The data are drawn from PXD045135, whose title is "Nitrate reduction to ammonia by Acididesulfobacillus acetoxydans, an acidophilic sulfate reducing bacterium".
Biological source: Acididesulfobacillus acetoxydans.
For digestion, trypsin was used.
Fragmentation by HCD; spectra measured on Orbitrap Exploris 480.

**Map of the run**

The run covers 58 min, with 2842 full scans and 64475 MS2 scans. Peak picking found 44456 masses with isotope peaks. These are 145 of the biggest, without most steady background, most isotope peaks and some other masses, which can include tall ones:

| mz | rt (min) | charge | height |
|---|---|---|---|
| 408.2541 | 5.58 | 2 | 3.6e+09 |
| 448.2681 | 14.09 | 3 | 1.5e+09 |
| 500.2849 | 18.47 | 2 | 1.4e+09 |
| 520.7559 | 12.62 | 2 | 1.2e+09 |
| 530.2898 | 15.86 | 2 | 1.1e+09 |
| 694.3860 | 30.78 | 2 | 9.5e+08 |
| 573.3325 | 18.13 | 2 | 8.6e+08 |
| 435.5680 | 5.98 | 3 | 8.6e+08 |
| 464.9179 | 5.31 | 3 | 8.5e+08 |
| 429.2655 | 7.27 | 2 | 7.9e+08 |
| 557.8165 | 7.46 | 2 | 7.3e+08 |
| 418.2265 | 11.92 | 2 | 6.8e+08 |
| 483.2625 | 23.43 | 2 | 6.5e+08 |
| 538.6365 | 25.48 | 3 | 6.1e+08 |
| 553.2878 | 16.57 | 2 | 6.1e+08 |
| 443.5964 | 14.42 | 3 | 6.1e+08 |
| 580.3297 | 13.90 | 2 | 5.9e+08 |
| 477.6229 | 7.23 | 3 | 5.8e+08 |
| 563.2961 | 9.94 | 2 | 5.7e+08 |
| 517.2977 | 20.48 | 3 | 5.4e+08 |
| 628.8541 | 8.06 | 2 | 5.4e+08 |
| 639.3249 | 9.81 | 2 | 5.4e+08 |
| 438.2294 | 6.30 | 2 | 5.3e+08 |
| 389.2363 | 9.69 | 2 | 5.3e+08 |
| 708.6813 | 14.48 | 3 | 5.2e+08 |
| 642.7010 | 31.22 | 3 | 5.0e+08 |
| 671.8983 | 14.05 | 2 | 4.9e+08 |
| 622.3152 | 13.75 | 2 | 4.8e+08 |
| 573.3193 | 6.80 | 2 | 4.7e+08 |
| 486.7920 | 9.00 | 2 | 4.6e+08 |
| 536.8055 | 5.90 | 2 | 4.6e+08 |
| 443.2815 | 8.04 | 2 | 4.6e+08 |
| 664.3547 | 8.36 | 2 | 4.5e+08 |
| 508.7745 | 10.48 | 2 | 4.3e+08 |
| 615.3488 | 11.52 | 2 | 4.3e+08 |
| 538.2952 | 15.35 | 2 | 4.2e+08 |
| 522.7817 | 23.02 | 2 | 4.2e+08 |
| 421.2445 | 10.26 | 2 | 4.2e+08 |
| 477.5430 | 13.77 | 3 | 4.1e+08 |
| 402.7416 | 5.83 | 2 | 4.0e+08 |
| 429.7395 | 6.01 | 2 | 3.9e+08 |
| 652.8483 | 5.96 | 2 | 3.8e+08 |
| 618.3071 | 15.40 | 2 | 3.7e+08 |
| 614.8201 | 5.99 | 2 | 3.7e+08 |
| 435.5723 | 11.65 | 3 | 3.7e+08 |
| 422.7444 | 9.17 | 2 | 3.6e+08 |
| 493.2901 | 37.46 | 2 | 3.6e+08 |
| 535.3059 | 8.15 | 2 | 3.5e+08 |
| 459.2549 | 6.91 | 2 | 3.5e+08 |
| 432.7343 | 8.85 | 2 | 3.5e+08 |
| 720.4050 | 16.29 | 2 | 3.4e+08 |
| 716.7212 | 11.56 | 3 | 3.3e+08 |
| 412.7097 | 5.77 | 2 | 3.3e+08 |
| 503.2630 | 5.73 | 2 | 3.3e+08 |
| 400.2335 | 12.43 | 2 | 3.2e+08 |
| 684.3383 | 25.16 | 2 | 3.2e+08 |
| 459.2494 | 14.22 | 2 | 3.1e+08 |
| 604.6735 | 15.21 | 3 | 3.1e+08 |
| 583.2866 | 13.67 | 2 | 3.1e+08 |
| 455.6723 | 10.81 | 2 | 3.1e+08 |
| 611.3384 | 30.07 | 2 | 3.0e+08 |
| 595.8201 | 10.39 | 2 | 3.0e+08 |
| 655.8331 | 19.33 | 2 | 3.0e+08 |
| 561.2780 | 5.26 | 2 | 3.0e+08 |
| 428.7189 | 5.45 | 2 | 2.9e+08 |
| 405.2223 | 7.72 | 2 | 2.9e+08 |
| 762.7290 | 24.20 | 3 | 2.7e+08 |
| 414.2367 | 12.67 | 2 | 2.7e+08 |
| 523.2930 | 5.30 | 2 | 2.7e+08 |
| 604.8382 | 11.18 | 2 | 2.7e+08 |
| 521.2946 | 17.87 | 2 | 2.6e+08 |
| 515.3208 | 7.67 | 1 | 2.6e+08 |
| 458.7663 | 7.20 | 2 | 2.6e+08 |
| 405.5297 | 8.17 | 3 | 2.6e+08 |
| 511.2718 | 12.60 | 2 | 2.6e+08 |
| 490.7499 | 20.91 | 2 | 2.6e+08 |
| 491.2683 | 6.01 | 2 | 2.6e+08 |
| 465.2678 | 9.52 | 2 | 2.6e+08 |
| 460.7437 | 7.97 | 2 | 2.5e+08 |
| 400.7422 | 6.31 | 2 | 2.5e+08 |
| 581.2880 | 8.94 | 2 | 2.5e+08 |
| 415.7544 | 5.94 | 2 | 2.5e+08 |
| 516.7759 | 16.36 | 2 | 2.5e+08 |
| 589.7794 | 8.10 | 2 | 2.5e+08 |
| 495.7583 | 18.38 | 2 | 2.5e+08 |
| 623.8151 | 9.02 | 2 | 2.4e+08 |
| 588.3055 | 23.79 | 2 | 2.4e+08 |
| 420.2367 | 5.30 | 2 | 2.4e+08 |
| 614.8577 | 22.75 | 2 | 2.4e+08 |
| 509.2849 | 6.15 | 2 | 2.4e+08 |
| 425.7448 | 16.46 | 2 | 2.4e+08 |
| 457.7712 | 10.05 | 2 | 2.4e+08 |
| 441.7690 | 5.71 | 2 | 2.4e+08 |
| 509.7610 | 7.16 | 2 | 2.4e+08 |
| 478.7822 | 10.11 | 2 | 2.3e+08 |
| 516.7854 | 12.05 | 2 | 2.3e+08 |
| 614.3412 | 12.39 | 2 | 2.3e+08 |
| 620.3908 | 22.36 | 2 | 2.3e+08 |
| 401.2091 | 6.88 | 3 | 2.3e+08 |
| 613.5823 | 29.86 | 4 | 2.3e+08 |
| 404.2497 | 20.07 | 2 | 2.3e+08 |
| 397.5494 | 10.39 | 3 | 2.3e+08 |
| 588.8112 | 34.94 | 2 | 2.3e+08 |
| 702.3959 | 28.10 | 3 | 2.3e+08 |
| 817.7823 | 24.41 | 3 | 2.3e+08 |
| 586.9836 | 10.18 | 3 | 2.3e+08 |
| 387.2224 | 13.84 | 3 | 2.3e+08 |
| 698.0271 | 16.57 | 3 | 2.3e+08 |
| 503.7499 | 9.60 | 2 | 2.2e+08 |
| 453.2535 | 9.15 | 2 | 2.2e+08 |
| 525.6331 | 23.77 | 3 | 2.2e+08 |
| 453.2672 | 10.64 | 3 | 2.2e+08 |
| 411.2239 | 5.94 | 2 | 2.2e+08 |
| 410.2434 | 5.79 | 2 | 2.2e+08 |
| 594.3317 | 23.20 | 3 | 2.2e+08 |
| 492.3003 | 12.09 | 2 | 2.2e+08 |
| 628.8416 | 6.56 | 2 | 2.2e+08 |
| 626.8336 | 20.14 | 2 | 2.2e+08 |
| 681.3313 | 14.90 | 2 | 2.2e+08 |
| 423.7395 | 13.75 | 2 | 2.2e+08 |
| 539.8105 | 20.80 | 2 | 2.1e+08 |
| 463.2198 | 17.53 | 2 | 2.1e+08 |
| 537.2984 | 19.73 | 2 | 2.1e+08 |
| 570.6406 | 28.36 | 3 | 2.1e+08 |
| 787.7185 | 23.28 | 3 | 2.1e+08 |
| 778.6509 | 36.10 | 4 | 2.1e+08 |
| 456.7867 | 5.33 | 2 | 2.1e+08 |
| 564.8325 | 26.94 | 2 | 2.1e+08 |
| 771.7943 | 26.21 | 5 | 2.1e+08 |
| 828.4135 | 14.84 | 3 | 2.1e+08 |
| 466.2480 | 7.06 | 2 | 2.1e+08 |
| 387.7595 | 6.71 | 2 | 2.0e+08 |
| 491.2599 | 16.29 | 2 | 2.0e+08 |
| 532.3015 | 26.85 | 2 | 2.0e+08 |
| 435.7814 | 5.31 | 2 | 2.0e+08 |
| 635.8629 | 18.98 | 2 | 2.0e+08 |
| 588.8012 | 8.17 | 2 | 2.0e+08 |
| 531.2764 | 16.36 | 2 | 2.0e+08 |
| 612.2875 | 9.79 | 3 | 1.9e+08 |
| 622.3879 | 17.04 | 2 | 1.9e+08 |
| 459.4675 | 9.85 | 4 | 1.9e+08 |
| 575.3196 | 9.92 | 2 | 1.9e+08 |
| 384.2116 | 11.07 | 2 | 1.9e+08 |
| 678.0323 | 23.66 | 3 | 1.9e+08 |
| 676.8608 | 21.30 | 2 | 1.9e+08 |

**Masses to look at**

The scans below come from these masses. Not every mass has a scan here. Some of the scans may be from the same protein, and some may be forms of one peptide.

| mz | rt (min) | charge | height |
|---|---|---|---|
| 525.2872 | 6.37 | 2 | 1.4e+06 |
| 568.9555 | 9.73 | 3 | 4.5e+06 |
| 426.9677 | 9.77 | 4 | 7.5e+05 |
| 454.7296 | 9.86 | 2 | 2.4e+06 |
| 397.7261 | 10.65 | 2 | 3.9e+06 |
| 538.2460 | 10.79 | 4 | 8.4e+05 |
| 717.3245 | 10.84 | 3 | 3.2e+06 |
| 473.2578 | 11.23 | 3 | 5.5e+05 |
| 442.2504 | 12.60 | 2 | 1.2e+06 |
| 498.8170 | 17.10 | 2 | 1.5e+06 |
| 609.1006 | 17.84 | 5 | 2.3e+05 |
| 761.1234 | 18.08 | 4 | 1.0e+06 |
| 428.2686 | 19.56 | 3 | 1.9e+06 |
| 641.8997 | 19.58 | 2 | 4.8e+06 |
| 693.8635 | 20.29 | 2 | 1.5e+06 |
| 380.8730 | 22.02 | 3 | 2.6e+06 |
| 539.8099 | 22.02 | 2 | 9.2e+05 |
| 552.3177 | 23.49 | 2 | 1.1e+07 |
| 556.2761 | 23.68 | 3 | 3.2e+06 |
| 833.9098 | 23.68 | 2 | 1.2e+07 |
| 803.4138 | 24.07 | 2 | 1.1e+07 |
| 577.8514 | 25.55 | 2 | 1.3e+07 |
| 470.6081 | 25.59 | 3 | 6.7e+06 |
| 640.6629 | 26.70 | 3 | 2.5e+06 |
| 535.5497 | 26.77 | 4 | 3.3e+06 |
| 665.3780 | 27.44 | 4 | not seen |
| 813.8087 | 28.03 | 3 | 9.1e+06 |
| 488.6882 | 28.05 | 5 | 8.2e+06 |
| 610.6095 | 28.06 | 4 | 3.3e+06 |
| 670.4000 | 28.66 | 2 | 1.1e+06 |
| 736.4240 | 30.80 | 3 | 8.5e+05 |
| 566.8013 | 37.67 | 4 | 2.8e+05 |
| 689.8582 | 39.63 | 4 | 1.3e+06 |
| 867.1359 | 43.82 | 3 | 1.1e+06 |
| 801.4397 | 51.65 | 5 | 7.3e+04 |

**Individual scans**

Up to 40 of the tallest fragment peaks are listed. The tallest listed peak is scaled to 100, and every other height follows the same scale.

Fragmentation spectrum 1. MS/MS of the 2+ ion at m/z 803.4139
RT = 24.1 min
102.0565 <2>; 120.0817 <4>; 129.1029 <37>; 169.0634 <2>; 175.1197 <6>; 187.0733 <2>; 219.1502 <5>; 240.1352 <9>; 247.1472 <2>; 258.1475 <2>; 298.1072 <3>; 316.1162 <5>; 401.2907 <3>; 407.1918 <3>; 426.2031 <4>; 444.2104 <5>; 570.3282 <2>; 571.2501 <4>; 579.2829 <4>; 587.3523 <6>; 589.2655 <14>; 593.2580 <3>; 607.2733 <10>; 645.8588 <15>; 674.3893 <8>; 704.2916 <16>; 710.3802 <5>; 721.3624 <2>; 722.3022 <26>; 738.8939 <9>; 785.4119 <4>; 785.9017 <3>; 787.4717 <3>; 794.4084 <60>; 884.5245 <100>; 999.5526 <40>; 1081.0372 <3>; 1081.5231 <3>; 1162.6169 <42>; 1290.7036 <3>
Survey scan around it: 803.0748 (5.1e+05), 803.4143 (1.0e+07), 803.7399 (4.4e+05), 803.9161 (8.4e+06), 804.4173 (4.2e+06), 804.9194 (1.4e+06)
Fragment matches:
175.1197  y1+
401.2907  y3+
587.3523  y5+
674.3893  y6+
787.4717  y7+
884.5245  y8+
999.5526  y9+
1162.6169  y10+
1290.7036  y11+
645.8588  y11++
710.3802  y12++
738.8939  y13++
187.0733  b2+
316.1162  b3+
444.2104  b4+
607.2733  b5+
722.3022  b6+
570.3282  y5-NH3+
169.0634  b2-H2O+
298.1072  b3-H2O+
426.2031  b4-H2O+
589.2655  b5-H2O+
704.2916  b6-H2O+
102.0565  a1+
579.2829  a5+
794.4084  p-H2O++
240.1352  int(EK-H2O)
258.1475  int(EK)
407.1918  int(KYD)
Best candidate: EGEKYDPLSGELIR (0.99)

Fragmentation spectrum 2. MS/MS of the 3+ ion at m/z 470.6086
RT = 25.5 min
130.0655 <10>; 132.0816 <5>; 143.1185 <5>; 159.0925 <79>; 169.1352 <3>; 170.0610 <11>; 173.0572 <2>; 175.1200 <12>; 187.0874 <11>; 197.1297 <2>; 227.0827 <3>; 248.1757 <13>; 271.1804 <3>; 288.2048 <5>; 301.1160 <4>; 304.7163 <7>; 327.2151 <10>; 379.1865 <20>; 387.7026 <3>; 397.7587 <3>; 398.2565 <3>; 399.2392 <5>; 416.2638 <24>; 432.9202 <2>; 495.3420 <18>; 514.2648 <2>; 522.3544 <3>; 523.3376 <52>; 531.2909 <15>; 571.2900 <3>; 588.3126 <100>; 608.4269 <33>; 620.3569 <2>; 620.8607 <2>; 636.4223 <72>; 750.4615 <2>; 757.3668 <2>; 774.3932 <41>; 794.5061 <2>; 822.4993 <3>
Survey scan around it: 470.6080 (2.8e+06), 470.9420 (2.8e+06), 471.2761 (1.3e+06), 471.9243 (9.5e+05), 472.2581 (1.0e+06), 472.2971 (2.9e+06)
Fragment matches:
175.1200  y1+
288.2048  y2+
416.2638  y3+
531.2909  y4+
588.3126  y5+
774.3932  y6+
387.7026  y6++
620.3569  y10++
327.2151  b3+
523.3376  b5+
636.4223  b6+
822.4993  b7+
271.1804  y2-NH3+
399.2392  y3-NH3+
514.2648  y4-NH3+
571.2900  y5-NH3+
757.3668  y6-NH3+
379.1865  y6-NH3++
143.1185  a2+
495.3420  a5+
608.4269  a6+
794.5061  a7+
169.1352  int(PV-CO)
173.0572  int(GD)
197.1297  int(PV)
301.1160  int(GDQ)
159.0925  immonium W
620.8607  y10++ 13C
Best candidate: GIRPVLWGDQLR (0.99)

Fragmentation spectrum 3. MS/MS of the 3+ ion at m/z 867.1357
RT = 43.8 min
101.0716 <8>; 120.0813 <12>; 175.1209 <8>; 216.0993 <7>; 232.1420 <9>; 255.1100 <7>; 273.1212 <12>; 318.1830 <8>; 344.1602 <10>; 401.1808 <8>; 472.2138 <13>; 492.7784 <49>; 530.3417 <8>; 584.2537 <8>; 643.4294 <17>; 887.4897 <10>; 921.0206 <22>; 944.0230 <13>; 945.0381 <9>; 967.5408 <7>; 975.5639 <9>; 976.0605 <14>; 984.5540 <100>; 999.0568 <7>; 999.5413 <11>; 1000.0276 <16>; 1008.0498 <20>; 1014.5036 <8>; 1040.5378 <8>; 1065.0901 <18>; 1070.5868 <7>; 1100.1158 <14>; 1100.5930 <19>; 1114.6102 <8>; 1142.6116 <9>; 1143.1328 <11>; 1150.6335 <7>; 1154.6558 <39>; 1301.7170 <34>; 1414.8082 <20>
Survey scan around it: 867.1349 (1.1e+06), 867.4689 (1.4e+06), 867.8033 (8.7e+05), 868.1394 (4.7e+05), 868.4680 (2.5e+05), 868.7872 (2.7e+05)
Fragment matches:
175.1209  y1+
232.1420  y2+
530.3417  y5+
643.4294  y6+
887.4897  y8+
984.5540  y9+
492.7784  y9++
1154.6558  y11+
1301.7170  y12+
1414.8082  y13+
944.0230  y17++
1008.0498  y18++
1100.1158  y20++
216.0993  b3+
273.1212  b4+
401.1808  b5+
472.2138  b6+
967.5408  y9-NH3+
999.0568  y18-H2O++
999.5413  y18-NH3++
255.1100  b4-H2O+
101.0716  a2+
318.1830  int(LFG)
344.1602  int(ASGQ)
120.0813  immonium F
Best candidate: GASGQAIQNMNILFGLPEDLGLKGR (0.99)

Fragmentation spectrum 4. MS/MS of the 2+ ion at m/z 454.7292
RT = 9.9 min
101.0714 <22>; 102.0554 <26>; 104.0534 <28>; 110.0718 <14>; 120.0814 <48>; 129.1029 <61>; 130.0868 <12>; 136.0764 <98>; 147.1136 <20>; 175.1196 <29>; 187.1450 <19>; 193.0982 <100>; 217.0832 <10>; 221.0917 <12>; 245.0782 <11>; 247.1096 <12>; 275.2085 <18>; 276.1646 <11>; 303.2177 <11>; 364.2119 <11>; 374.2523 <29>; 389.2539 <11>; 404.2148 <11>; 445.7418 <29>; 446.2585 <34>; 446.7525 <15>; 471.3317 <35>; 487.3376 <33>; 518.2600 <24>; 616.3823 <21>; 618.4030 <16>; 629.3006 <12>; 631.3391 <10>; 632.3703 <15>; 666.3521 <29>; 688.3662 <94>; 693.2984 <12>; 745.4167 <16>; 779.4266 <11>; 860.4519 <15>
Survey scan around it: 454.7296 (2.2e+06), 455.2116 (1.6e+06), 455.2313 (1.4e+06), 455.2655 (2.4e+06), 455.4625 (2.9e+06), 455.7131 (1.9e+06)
Fragment matches:
147.1136  y1+
404.2148  y4+
518.2600  y5+
631.3391  y6+
688.3662  y7+
221.0917  b2+
129.1029  y1-H2O+
130.0868  y1-NH3+
193.0982  a2+
102.0554  immonium E
136.0764  immonium Y
Best candidate: GYGLNGAEK (0.99)

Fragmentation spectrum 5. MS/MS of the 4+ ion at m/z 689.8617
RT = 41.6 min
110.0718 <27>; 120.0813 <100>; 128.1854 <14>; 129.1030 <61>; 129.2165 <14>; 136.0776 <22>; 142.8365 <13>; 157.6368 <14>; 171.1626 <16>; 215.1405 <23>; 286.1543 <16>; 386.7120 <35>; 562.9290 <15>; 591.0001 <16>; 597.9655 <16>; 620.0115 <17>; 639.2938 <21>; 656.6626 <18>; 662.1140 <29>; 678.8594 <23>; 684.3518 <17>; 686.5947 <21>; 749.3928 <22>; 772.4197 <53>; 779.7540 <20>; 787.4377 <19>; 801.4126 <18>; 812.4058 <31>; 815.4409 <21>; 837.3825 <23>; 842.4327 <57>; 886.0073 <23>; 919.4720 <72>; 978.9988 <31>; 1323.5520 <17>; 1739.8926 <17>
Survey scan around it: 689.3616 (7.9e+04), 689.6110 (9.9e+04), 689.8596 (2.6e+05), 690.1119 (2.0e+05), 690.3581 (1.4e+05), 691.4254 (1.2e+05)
Fragment matches: -
Best candidate: unassigned

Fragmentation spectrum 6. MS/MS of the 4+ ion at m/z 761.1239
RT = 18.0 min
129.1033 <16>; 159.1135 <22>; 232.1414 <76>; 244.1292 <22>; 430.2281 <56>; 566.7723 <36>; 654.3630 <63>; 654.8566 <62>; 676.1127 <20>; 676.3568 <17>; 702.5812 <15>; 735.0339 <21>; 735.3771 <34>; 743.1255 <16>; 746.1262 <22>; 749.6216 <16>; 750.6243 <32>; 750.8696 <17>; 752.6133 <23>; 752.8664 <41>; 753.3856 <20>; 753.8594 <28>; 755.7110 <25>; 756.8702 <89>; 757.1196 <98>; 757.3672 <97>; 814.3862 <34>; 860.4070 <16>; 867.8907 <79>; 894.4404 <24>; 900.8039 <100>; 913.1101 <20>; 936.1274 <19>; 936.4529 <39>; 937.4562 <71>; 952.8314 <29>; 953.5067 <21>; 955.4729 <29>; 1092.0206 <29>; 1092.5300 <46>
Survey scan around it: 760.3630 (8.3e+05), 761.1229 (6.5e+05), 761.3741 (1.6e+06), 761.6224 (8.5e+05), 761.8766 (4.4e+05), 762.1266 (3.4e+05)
Fragment matches:
232.1414  y2+
430.2281  y8++
566.7723  y11++
867.8907  y16++
955.4729  b17++
1092.0206  b20++
894.4404  b25+++
937.4562  b26+++
753.3856  b14-H2O++
756.8702  p-NH3++++
757.1196  p-NH3++++ 13C
757.3672  p-NH3++++ 13C2
1092.5300  b20++ 13C
Best candidate: AFAGVRPLHRSDSEWAEGSEGGRVEEGR (0.60)

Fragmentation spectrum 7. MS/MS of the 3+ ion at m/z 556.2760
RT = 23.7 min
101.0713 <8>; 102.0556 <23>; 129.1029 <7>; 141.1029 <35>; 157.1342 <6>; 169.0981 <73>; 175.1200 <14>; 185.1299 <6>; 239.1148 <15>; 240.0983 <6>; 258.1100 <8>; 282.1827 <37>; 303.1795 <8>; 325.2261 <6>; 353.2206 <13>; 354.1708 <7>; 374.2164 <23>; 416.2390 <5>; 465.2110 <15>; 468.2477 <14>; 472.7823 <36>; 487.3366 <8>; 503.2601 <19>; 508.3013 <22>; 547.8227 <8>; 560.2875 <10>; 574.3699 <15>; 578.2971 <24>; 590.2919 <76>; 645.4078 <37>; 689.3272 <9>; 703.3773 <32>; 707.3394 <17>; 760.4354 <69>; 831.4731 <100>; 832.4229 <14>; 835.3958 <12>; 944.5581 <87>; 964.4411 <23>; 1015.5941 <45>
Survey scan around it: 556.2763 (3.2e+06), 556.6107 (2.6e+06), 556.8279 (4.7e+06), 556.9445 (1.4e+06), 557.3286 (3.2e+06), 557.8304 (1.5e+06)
Fragment matches:
175.1200  y1+
303.1795  y3+
374.2164  y4+
503.2601  y5+
590.2919  y6+
703.3773  y7+
832.4229  y8+
239.1148  b2+
465.2110  b4+
578.2971  b5+
707.3394  b6+
354.1708  b6++
835.3958  b7+
964.4411  b8+
560.2875  b5-H2O+
689.3272  b6-H2O+
101.0713  immonium Q
102.0556  immonium E
Best candidate: HTPEIEQELSEAAGR (0.99)

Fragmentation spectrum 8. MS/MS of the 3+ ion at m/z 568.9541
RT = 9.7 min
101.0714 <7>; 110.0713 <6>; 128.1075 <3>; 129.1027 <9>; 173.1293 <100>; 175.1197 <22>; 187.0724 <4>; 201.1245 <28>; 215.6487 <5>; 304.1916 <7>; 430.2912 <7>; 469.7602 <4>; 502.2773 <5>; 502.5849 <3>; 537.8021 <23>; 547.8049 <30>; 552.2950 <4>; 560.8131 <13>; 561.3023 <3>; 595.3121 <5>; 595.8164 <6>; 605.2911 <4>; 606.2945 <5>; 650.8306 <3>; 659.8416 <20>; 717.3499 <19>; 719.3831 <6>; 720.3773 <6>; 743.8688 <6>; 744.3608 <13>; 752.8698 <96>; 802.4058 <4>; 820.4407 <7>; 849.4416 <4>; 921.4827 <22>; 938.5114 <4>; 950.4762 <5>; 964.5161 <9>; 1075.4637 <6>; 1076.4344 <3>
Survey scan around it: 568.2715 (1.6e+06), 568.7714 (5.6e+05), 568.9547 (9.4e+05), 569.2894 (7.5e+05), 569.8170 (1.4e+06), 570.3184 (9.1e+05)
Fragment matches:
175.1197  y1+
430.2912  y3+
215.6487  y3++
537.8021  y9++
595.3121  y10++
659.8416  y11++
717.3499  y12++
752.8698  y13++
802.4058  y14++
201.1245  b2+
650.8306  y11-H2O++
743.8688  y13-H2O++
744.3608  y13-NH3++
173.1293  a2+
187.0724  int(AD)
110.0713  immonium H
595.8164  y10++ 13C
Best candidate: TVADEDAHHLADVRR (0.99)

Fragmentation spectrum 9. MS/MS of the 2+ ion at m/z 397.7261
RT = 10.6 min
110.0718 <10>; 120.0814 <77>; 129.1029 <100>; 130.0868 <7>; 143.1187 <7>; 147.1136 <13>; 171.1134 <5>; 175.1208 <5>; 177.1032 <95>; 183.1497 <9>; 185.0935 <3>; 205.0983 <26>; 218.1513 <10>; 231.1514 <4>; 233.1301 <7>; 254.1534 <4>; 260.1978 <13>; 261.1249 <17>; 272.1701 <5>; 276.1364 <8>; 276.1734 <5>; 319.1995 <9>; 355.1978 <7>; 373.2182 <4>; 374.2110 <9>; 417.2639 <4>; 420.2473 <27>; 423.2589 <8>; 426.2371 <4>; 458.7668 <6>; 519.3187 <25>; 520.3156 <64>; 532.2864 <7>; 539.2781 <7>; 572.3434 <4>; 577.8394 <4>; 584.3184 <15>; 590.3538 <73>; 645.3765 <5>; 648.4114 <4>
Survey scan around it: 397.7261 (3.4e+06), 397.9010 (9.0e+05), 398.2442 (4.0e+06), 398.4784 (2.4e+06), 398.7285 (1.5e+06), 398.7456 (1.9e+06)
Fragment matches:
147.1136  y1+
218.1513  y2+
319.1995  y3+
420.2473  y4+
519.3187  y5+
590.3538  y6+
205.0983  b2+
276.1364  b3+
129.1029  y1-H2O+
130.0868  y1-NH3+
572.3434  y6-H2O+
177.1032  a2+
143.1187  int(AV-CO)
171.1134  int(AV)
120.0814  immonium F
Best candidate: GFAVTTAK (0.99)

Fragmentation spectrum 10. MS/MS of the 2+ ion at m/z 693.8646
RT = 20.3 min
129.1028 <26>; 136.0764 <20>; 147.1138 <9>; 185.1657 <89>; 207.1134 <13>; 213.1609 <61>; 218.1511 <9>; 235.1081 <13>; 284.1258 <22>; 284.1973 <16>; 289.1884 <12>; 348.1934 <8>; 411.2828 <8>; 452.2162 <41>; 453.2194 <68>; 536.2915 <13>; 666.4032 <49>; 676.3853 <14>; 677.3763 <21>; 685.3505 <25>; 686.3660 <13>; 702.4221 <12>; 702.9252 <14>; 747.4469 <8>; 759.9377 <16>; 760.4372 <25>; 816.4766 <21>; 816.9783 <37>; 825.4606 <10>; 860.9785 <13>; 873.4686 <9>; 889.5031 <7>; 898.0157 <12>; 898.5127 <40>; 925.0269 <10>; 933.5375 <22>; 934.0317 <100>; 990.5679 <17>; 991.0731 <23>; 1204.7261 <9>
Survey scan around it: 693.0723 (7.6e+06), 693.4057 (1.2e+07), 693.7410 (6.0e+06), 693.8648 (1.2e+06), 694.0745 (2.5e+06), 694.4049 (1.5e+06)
Fragment matches:
873.4686  y8+
685.3505  p-NH3++
Best candidate: REEVPLSASWGR (0.60)

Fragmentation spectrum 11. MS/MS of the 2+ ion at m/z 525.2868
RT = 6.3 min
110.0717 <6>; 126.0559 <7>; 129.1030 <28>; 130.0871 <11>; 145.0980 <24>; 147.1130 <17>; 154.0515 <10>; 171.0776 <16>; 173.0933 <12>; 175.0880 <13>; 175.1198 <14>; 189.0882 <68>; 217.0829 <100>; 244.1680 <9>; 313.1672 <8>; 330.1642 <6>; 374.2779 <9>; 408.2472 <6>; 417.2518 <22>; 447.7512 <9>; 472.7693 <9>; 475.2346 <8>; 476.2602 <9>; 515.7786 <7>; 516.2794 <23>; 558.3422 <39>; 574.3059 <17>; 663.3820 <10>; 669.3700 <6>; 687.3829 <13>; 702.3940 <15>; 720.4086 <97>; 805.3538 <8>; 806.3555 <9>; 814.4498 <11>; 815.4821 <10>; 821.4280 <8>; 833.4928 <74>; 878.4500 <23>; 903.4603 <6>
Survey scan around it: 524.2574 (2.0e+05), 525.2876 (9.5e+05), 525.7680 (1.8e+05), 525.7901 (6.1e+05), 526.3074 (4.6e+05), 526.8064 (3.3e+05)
Fragment matches: -
Best candidate: not identified

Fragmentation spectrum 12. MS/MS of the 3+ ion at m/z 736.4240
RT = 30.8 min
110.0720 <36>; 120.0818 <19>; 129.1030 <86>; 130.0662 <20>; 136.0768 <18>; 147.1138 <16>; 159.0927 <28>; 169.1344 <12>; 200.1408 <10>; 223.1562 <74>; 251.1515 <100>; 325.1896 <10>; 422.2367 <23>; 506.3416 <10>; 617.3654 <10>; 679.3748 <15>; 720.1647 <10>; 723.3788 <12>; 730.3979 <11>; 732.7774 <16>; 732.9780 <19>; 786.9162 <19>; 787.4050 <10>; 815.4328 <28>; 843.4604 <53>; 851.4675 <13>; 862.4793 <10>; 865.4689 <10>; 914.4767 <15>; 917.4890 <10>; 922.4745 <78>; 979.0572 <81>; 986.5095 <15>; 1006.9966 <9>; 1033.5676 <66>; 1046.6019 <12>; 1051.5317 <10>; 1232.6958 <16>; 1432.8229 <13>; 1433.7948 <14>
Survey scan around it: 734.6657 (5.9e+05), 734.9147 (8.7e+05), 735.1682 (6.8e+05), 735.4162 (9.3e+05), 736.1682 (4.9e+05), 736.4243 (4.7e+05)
Fragment matches:
147.1138  y1+
506.3416  y4+
1033.5676  y9+
1232.6958  y11+
1432.8229  y13+
979.0572  y18++
251.1515  b2+
862.4793  b8+
1046.6019  b10+
851.4675  b16++
129.1030  y1-H2O+
223.1562  a2+
200.1408  int(AK)
325.1896  int(PVQ)
110.0720  immonium H
120.0818  immonium F
Best candidate: HLPVQSISLAKPSLDDVFLK (0.90)

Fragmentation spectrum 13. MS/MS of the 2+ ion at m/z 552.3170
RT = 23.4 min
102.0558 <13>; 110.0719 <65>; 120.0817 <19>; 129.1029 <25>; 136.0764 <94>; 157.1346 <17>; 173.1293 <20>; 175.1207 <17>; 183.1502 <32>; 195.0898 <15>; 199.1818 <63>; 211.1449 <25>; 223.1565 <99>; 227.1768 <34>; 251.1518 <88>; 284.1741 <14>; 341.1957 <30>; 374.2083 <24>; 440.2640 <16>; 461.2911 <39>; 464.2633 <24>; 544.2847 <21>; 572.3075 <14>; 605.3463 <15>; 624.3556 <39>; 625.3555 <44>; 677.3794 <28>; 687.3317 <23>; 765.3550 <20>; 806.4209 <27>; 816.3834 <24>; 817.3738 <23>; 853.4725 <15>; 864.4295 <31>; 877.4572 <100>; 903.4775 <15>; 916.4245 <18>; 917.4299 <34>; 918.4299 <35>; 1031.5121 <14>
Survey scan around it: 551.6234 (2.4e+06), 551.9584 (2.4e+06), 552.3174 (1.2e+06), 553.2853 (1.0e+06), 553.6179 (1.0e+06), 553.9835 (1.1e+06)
Fragment matches:
175.1207  y1+
464.2633  y4+
677.3794  y6+
806.4209  y7+
877.4572  y8+
227.1768  b2+
199.1818  a2+
102.0558  immonium E
120.0817  immonium F
Best candidate: LLAENVAFAR (0.99)
Another precursor seems to contribute: HIPIYLTEDMVGHK/3 at m/z 551.62, with b2+ 251.1518, y2+ 284.1741, y3+ 341.1957, y4+ 440.2640, b4+ 461.2911, b5+ 624.3556, y8+ 916.4245

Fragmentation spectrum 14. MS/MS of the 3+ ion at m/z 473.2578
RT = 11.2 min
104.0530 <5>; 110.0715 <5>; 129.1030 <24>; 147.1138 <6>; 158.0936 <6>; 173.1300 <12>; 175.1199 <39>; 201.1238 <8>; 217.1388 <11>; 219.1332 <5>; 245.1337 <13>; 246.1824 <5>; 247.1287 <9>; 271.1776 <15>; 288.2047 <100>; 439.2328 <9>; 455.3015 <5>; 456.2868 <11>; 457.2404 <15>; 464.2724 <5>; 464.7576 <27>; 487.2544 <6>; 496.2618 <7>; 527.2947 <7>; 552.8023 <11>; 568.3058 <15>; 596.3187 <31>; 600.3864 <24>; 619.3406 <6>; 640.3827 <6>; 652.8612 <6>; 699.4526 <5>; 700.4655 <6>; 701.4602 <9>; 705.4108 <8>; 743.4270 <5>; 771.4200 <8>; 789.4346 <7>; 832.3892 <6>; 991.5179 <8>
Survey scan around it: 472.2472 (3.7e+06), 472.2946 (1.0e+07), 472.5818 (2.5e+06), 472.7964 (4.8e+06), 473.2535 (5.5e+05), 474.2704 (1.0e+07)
Fragment matches:
147.1138  y1+
619.3406  y6+
991.5179  y9+
496.2618  y9++
552.8023  y10++
596.3187  y11++
652.8612  y12++
129.1030  y1-H2O+
201.1238  y2-NH3+
487.2544  y9-H2O++
Best candidate: [Acetyl]-AISIEDKSEGKAK (0.99)

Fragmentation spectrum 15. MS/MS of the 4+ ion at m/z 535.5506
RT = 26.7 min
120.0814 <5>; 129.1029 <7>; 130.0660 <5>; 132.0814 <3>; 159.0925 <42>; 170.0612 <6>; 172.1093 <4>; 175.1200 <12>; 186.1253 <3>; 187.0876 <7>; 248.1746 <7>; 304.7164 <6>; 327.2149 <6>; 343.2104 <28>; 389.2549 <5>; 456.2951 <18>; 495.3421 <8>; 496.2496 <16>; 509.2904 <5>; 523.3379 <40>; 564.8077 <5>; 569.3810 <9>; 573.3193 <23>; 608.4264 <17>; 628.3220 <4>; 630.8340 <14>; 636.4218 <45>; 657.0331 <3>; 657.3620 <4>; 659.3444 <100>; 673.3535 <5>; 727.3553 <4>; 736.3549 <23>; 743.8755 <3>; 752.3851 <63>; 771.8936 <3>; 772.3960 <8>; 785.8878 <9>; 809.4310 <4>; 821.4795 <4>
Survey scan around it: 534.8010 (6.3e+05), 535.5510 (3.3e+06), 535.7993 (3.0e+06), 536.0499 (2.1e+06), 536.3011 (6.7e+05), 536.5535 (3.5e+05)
Compared with scan 2, the neutral mass is about 729.37 Da heavier. Shared peaks include that scan's b3+, b5+, b6+ and y1+. Shifted by that mass, divided by the ion's charge: that scan's y6++ to 752.3851 (y12++ here).
Fragment matches:
175.1200  y1+
389.2549  y3+
509.2904  y8++
573.3193  y9++
630.8340  y10++
659.3444  y11++
752.3851  y12++
657.0331  y16+++
327.2149  b3+
523.3379  b5+
636.4218  b6+
186.1253  y3-H2O++
564.8077  y9-NH3++
743.8755  y12-NH3++
495.3421  a5+
608.4264  a6+
159.0925  immonium W
657.3620  y16+++ 13C
Best candidate: GIRPVLWGDQLRETELTR (0.99)

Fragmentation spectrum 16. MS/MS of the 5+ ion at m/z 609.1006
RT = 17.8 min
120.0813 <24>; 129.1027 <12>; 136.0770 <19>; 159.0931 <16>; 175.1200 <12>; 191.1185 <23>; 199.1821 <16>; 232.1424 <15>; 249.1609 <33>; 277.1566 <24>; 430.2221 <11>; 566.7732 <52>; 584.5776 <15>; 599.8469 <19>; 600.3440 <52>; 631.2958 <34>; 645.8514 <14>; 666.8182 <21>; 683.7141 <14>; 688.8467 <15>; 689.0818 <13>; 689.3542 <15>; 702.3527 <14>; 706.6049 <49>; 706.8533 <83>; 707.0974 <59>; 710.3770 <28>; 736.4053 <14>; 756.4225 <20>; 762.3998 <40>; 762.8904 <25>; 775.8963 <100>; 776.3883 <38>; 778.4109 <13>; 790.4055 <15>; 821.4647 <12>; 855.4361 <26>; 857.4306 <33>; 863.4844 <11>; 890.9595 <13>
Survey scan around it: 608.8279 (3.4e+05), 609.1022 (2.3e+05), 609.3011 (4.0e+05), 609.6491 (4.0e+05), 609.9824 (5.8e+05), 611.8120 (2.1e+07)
Fragment matches:
175.1200  y1+
232.1424  y2+
430.2221  y8++
566.7732  y11++
631.2958  y12++
666.8182  y13++
762.3998  b14++
855.4361  b15++
890.9595  b16++
645.8514  b12-NH3++
689.3542  b13-NH3++
191.1185  a2+
120.0813  immonium F
159.0931  immonium W
Best candidate: AFAGVRPLHRSDSEWAEGSEGGRVEEGR (0.90)

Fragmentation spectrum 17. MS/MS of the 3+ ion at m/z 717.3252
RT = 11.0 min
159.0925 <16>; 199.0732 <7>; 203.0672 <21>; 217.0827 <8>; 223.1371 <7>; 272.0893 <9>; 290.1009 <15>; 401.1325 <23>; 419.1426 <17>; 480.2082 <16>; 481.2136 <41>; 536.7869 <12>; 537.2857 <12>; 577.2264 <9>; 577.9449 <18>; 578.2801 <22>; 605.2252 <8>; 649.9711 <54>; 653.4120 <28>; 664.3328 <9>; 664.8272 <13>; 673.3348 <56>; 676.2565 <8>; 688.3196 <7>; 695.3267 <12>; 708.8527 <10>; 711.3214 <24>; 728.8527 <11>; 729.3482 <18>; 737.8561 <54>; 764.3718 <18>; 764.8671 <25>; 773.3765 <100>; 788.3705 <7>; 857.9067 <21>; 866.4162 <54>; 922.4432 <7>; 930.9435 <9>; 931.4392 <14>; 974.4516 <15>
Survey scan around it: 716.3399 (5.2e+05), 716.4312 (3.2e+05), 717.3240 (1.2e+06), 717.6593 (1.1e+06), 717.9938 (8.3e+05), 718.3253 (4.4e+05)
Fragment matches:
223.1371  y4++
536.7869  y10++
673.3348  y13++
737.8561  y14++
773.3765  y15++
866.4162  y16++
930.9435  y17++
974.4516  y18++
649.9711  y18+++
203.0672  b2+
290.1009  b3+
419.1426  b4+
605.2252  b5+
676.2565  b6+
664.3328  y13-H2O++
664.8272  y13-NH3++
728.8527  y14-H2O++
729.3482  y14-NH3++
764.3718  y15-H2O++
764.8671  y15-NH3++
857.9067  y16-NH3++
272.0893  b3-H2O+
401.1325  b4-H2O+
577.2264  a5+
711.3214  p-H2O+++
199.0732  int(SE-H2O)
217.0827  int(SE)
159.0925  immonium W
537.2857  y10++ 13C
931.4392  y17++ 13C
Best candidate: SDSEWAEGSEGGRVEEGRGR (0.90)

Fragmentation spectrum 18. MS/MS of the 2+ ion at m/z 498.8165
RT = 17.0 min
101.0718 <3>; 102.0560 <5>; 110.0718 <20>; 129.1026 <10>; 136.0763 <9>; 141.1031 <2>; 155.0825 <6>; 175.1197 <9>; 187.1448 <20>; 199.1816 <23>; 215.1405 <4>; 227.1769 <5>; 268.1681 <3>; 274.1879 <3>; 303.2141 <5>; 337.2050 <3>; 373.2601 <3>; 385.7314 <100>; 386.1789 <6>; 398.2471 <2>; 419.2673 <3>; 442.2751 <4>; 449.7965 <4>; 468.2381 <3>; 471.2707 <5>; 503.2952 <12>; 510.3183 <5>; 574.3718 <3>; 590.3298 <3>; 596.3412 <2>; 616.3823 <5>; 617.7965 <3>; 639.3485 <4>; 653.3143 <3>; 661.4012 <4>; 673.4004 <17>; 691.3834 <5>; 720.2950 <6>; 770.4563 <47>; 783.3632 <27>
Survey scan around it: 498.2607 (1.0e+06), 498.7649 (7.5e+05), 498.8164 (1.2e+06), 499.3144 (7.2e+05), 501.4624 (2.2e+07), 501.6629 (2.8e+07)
Fragment matches:
175.1197  y1+
303.2141  y2+
503.2952  y4+
616.3823  y5+
673.4004  y6+
337.2050  y6++
770.4563  y7+
385.7314  y7++
442.2751  y8++
227.1769  b2+
199.1816  a2+
155.0825  int(PG)
268.1681  int(LPG)
596.3412  int(PGIAEK)
102.0560  immonium E
Best candidate: LLPGIAEKR (0.99)

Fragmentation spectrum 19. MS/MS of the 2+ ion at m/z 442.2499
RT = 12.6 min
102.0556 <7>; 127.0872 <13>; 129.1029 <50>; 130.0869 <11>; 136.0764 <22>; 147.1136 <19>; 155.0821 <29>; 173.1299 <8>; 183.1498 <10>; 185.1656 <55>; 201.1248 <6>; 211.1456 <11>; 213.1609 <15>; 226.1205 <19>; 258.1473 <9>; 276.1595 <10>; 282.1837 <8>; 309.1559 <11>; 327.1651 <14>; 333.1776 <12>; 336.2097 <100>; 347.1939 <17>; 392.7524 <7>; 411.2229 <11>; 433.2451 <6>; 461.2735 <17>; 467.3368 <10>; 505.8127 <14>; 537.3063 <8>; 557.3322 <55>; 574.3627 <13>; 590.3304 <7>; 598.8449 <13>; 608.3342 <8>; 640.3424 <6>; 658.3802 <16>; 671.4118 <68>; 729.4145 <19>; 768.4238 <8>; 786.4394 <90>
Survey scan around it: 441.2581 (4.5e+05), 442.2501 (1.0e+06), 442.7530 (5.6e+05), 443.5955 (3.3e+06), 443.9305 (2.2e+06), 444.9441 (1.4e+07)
Fragment matches:
147.1136  y1+
276.1595  y2+
347.1939  y3+
557.3322  y5+
658.3802  y6+
729.4145  y7+
786.4394  y8+
155.0821  b2+
226.1205  b3+
327.1651  b4+
537.3063  b6+
129.1029  y1-H2O+
130.0869  y1-NH3+
258.1473  y2-H2O+
768.4238  y8-H2O+
309.1559  b4-H2O+
590.3304  b7-H2O+
127.0872  a2+
433.2451  p-H2O++
183.1498  int(PL-CO)
211.1456  int(PL)
282.1837  int(PLA)
411.2229  int(PLAE)
102.0556  immonium E
Best candidate: PGATPLAEK (0.99)

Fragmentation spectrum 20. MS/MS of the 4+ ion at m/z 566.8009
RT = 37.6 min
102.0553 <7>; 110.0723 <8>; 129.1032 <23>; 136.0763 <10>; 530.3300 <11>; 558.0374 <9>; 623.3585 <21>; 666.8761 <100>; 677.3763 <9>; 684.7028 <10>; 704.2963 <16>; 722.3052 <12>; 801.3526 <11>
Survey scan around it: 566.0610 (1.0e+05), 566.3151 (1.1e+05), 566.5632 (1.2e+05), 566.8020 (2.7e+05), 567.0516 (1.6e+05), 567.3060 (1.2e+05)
Fragment matches:
677.3763  y5+
530.3300  y8++
623.3585  y10++
666.8761  y11++
722.3052  b6+
704.2963  b6-H2O+
801.3526  b7-H2O+
102.0553  a1+
136.0763  immonium Y
Best candidate: EGEKYDPLSGELIRFLNQR (0.90)

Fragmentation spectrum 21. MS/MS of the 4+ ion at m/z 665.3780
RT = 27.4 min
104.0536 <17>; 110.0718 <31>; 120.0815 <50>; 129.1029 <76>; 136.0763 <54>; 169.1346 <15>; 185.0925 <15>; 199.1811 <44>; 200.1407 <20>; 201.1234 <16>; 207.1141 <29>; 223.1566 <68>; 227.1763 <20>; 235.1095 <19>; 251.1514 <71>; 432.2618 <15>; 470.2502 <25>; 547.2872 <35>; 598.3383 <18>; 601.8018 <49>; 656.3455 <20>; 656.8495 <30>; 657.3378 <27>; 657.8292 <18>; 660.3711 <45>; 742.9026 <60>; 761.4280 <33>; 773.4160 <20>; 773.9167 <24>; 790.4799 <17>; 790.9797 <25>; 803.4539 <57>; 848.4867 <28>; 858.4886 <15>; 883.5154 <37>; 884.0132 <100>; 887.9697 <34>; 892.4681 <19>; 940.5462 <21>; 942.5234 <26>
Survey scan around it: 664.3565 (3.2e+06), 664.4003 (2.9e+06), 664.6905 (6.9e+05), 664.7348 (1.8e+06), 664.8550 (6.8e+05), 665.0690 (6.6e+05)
Fragment matches:
470.2502  y4+
598.3383  y5+
858.4886  y7+
742.9026  y13++
942.5234  y17++
803.4539  y22+++
251.1514  b2+
940.5462  y8-NH3+
223.1566  a2+
110.0718  immonium H
120.0815  immonium F
Best candidate: HLPVQSISLAKPSLDDVFLKHTGR (0.90)

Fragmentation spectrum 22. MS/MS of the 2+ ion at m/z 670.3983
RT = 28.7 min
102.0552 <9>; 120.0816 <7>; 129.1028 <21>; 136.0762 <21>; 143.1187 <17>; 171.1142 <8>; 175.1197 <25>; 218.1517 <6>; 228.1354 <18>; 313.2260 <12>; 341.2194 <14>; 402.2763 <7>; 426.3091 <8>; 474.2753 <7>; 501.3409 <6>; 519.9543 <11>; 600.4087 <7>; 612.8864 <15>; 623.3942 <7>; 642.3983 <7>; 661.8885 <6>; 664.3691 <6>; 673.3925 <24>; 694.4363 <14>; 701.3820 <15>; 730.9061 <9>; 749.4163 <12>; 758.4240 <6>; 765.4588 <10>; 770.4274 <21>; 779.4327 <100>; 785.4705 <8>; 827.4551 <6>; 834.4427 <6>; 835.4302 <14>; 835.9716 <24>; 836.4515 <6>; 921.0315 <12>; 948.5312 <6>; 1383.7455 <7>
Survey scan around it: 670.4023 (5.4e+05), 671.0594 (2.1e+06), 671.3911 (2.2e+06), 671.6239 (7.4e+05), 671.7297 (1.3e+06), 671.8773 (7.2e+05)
Fragment matches:
175.1197  y1+
785.4705  y6+
612.8864  y10++
765.4588  b7+
661.8885  p-NH3++
Best candidate: DVIARPLLTWR (0.90)

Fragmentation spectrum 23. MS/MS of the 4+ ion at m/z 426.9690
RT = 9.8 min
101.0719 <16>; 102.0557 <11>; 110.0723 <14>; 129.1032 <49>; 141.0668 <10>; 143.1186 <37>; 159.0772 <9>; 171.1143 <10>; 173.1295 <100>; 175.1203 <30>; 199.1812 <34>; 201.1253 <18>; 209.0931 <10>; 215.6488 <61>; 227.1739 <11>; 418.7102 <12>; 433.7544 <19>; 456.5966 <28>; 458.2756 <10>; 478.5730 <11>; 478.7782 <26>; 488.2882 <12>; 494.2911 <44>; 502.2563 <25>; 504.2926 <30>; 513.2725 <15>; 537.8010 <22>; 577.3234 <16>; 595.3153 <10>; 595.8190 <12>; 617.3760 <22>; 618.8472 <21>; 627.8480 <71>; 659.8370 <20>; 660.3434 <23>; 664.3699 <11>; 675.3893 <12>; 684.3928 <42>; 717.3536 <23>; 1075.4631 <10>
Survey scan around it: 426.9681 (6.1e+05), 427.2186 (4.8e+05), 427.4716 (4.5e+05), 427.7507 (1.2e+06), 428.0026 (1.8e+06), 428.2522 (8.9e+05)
Same neutral mass as scan 8, in a different charge state and at about the same time. Recurring here: that scan's b2+, y1+, y3++, y9++, y10++, y11++ and y12++.
Fragment matches:
175.1203  y1+
215.6488  y3++
433.7544  y7++
537.8010  y9++
595.3153  y10++
659.8370  y11++
717.3536  y12++
478.5730  y12+++
502.2563  y13+++
201.1253  b2+
173.1295  a2+
102.0557  immonium E
110.0723  immonium H
595.8190  y10++ 13C
660.3434  y11++ 13C
Best candidate: TVADEDAHHLADVRR (0.99)

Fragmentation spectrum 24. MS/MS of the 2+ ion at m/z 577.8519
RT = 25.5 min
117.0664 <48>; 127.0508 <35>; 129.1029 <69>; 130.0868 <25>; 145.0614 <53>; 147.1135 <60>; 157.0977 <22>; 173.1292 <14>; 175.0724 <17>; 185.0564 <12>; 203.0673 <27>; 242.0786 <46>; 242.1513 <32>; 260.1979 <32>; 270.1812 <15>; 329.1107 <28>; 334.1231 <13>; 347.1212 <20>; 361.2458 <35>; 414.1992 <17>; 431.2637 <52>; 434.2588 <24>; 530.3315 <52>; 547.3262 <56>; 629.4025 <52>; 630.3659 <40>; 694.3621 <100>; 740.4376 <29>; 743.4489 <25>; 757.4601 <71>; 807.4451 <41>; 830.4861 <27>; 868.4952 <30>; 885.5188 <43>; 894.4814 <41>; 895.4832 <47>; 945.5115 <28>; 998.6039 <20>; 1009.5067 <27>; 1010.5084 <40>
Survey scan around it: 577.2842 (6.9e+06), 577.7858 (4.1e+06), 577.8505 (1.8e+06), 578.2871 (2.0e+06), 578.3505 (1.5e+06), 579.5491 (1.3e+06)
Fragment matches:
147.1135  y1+
431.2637  y4+
530.3315  y5+
629.4025  y6+
757.4601  y7+
885.5188  y8+
998.6039  y9+
157.0977  b2+
270.1812  b3+
130.0868  y1-NH3+
740.4376  y7-NH3+
868.4952  y8-NH3+
129.1029  a2+
Best candidate: GVLQQVVGQVK (0.99)
Another precursor seems to contribute: GSDSIM[Oxidation]WTLK/2 at m/z 577.28, with b2+ 145.0614, y2+ 260.1979, b4+ 347.1212, y3+ 361.2458, y4+ 547.3262, y5+ 694.3621, y6+ 807.4451, y7+ 894.4814, y8+ 1009.5067

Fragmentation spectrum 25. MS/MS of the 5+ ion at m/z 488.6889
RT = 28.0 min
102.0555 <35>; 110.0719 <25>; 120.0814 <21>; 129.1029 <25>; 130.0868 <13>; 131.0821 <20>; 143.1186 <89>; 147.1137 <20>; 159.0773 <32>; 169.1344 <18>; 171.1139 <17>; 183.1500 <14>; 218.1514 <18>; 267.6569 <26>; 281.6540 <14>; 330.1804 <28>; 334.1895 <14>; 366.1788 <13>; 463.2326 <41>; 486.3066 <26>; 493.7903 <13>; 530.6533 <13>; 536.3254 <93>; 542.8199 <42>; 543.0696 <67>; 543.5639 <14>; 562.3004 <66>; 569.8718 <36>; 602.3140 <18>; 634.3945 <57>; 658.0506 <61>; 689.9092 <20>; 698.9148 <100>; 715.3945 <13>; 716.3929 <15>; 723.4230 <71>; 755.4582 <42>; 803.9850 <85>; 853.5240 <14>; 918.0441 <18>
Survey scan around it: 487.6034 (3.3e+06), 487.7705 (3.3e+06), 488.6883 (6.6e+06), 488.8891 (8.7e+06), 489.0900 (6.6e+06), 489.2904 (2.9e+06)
Fragment matches:
147.1137  y1+
218.1514  y2+
569.8718  y10++
634.3945  y11++
698.9148  y12++
755.4582  y13++
803.9850  y14++
536.3254  y14+++
853.5240  y15++
918.0441  y16++
658.0506  y17+++
723.4230  y19+++
159.0773  b2+
129.1029  y1-H2O+
130.0868  y1-NH3+
689.9092  y12-H2O++
131.0821  a2+
143.1186  int(GI-CO)
171.1139  int(GI)
334.1895  int(PVH)
366.1788  int(VHE)
463.2326  int(PVHE)
562.3004  int(PVHEV)
102.0555  immonium E
110.0719  immonium H
Best candidate: TGIPVHEVPLEEALKREPLLAK (0.99)

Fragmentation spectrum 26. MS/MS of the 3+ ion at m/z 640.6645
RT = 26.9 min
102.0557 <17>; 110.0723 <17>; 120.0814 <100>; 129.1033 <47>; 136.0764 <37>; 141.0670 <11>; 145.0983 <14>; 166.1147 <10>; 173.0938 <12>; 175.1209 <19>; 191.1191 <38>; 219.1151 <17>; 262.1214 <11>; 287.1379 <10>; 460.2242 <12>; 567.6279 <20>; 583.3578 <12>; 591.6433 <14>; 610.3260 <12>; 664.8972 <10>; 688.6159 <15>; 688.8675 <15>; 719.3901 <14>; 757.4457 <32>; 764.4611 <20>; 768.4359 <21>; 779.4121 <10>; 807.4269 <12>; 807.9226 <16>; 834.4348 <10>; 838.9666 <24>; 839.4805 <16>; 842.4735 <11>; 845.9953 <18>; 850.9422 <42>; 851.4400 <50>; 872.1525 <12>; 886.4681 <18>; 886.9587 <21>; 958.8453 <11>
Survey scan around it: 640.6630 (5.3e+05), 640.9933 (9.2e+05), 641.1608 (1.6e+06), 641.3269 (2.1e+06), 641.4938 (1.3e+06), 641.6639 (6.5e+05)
Fragment matches:
175.1209  y1+
166.1147  y2++
779.4121  y13++
807.9226  y14++
851.4400  y15++
886.9587  y16++
591.6433  y16+++
219.1151  b2+
191.1191  a2+
110.0723  immonium H
120.0814  immonium F
Best candidate: FASGGN[Deamidated]HAFLQLMVDRR (0.50); else FASGGNHAFLQ[Deamidated]LMVDRR (0.20); else FASGGNHAFLQLMVDRR at M+1 (0.05)

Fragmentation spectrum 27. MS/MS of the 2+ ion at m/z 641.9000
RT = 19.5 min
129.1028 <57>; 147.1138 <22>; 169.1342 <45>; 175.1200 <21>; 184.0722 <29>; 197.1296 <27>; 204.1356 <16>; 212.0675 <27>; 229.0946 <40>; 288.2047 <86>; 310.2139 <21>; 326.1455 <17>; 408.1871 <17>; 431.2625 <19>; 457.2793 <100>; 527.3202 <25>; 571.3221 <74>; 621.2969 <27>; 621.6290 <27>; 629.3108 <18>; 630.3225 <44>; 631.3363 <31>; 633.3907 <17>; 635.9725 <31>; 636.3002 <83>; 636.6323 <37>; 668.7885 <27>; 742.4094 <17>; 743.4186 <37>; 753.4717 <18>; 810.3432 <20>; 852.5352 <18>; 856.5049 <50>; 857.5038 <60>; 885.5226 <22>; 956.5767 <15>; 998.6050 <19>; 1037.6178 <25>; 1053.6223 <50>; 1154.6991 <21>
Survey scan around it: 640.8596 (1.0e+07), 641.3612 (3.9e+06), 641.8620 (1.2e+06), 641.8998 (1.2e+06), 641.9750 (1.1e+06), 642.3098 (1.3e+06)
Against scan 24, this peptide measures about 128.10 Da heavier. Recurring here: that scan's y1+, y4+, y8+ and y9+.
Fragment matches:
147.1138  y1+
431.2625  y4+
885.5226  y8+
998.6050  y9+
1154.6991  y11+
753.4717  b7+
852.5352  b8+
1037.6178  b10+
129.1028  y1-H2O+
633.3907  p-NH3++
Best candidate: KGVLQQVVGQVK (0.90)

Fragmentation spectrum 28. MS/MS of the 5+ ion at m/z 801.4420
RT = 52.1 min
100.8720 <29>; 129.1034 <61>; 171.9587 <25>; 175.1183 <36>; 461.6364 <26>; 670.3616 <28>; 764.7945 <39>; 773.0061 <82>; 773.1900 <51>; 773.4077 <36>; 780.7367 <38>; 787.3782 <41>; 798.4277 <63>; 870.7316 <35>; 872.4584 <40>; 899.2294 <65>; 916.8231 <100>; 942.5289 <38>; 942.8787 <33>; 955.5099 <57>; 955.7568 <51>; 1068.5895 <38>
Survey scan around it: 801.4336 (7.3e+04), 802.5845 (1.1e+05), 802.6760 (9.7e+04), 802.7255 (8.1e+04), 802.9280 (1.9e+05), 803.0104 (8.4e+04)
Fragment matches: -
Best candidate: none found

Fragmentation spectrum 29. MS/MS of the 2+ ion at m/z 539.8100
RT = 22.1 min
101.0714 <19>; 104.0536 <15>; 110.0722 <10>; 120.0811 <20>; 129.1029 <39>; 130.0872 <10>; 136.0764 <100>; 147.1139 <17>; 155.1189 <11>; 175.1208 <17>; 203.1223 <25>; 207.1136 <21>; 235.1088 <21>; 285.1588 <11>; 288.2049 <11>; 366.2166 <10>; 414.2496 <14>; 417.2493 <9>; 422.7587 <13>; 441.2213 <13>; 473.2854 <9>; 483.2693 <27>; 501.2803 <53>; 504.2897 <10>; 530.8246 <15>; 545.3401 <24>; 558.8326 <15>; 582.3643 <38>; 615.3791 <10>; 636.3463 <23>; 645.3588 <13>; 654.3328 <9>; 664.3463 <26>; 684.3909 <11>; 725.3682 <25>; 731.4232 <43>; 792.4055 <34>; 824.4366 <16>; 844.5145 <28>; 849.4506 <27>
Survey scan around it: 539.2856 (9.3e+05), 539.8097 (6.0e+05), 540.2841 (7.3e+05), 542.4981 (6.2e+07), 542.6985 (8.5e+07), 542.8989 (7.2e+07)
Fragment matches:
175.1208  y1+
288.2049  y2+
417.2493  y3+
545.3401  y4+
731.4232  y5+
366.2166  y5++
844.5145  y6+
422.7587  y6++
504.2897  y7++
235.1088  b2+
414.2496  y6-NH3++
207.1136  a2+
136.0764  immonium Y
Best candidate: AYLWKEIR (0.99)
Another precursor seems to contribute: RGSLSYQVANVYMK/3 at m/z 539.28, with y1+ 147.1139, y3+ 441.2213, b5+ 501.2803, y5+ 654.3328, b6+ 664.3463, y6+ 725.3682, b7+ 792.4055, y7+ 824.4366

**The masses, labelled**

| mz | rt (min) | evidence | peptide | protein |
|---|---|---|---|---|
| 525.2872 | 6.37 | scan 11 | not assigned | - |
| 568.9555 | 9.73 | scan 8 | TVADEDAHHLADVRR | glycerol-3-phosphate dehydrogenase (A0A8S0W2E3) |
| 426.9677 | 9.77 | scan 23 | TVADEDAHHLADVRR | glycerol-3-phosphate dehydrogenase (A0A8S0W2E3) |
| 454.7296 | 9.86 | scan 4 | GYGLNGAEK | Uncharacterized protein conserved in bacteria (DUF2179) (A0A8S0WAC4) |
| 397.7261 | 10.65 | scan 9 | GFAVTTAK | Uncharacterized protein conserved in bacteria (DUF2179) (A0A8S0WAC4) |
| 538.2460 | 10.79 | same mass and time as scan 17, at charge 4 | SDSEWAEGSEGGRVEEGRGR | glycerol-3-phosphate dehydrogenase (A0A8S0W2E3) |
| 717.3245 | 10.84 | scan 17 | SDSEWAEGSEGGRVEEGRGR | glycerol-3-phosphate dehydrogenase (A0A8S0W2E3) |
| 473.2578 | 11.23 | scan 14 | [Acetyl]-AISIEDKSEGKAK | ABC transporter (A0A8S0WGT0) |
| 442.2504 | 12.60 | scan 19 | PGATPLAEK | Sporulation protein YqfD (A0A8S0Y4Z4) |
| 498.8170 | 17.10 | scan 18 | LLPGIAEKR | glycerol-3-phosphate dehydrogenase (A0A8S0W2E3) |
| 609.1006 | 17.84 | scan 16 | AFAGVRPLHRSDSEWAEGSEGGRVEEGR | glycerol-3-phosphate dehydrogenase (A0A8S0W2E3) |
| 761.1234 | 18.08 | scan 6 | AFAGVRPLHRSDSEWAEGSEGGRVEEGR (uncertain) | glycerol-3-phosphate dehydrogenase (A0A8S0W2E3), if the peptide is right |
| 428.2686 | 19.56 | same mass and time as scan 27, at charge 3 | KGVLQQVVGQVK | ABC transporter (A0A8S0WGT0) |
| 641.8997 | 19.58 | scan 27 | KGVLQQVVGQVK | ABC transporter (A0A8S0WGT0) |
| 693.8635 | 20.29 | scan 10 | REEVPLSASWGR (uncertain) | Molybdopterin molybdenumtransferase (A0A8S0W2W8), if the peptide is right |
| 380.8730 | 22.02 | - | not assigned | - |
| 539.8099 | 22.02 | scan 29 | AYLWKEIR | ABC transporter (A0A8S0X3U3) |
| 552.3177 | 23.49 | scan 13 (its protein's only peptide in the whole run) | LLAENVAFAR | 5-methylthioadenosine/S-adenosylhomocysteine deaminase (A0A8S0X4R7) (rests on one peptide) |
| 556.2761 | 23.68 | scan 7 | HTPEIEQELSEAAGR | argC |
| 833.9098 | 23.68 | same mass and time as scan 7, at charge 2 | HTPEIEQELSEAAGR | argC |
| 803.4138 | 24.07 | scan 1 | EGEKYDPLSGELIR | glycerol-3-phosphate dehydrogenase (A0A8S0W2E3) |
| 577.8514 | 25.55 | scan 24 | GVLQQVVGQVK | ABC transporter (A0A8S0WGT0) |
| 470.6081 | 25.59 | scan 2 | GIRPVLWGDQLR | glycerol-3-phosphate dehydrogenase (A0A8S0W2E3) |
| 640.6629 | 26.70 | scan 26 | FASGGN[Deamidated]HAFLQLMVDRR (uncertain) | argC, if the peptide is right |
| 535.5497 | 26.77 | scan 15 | GIRPVLWGDQLRETELTR | glycerol-3-phosphate dehydrogenase (A0A8S0W2E3) |
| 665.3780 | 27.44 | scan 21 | HLPVQSISLAKPSLDDVFLKHTGR | ABC transporter (A0A8S0X3U3) |
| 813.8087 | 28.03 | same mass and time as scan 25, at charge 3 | TGIPVHEVPLEEALKREPLLAK | glycerol-3-phosphate dehydrogenase (A0A8S0W2E3) |
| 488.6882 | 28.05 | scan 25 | TGIPVHEVPLEEALKREPLLAK | glycerol-3-phosphate dehydrogenase (A0A8S0W2E3) |
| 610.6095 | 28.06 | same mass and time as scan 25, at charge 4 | TGIPVHEVPLEEALKREPLLAK | glycerol-3-phosphate dehydrogenase (A0A8S0W2E3) |
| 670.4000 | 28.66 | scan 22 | DVIARPLLTWR | Sporulation protein YqfD (A0A8S0Y4Z4) |
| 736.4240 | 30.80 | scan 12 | HLPVQSISLAKPSLDDVFLK | ABC transporter (A0A8S0X3U3) |
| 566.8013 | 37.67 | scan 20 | EGEKYDPLSGELIRFLNQR | glycerol-3-phosphate dehydrogenase (A0A8S0W2E3) |
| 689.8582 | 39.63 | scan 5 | not assigned | - |
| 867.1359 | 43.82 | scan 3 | GASGQAIQNMNILFGLPEDLGLKGR | argC |
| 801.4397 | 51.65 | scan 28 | not assigned | - |

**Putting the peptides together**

- Scans 1, 2, 8, 15, 16, 17, 18, 20, 23 and 25: 9 peptides of glycerol-3-phosphate dehydrogenase (DEACI_1301, A0A8S0W2E3). These scans cover residues 111-132, 293-301, 305-334, 456-470, 495-513 and 516-533 of its 549 residues. Scan 6 may belong here too.
- Scans 3 and 7: 2 peptides of N-acetyl-gamma-glutamyl-phosphate reductase (argC, A0A8S0Y235). These scans cover residues 207-221 and 314-338 of its 342 residues. Scan 26 may belong here too.
- Scans 4 and 9: 2 peptides of Uncharacterized protein conserved in bacteria (DUF2179) (DEACI_4152, A0A8S0WAC4). These scans cover residues 112-128 of its 165 residues.
- Scans 12, 21 and 29: 3 peptides of ABC transporter (DEACI_1023, A0A8S0X3U3). These scans cover residues 181-188 and 295-318 of its 327 residues.
- Scans 14, 24 and 27: 3 peptides of ABC transporter (DEACI_2835, A0A8S0WGT0). These scans cover residues 2-14 and 35-46 of its 339 residues.
- Scans 19 and 22: 2 peptides of Sporulation protein YqfD (DEACI_1273, A0A8S0Y4Z4). These scans cover residues 300-310 and 356-364 of its 397 residues.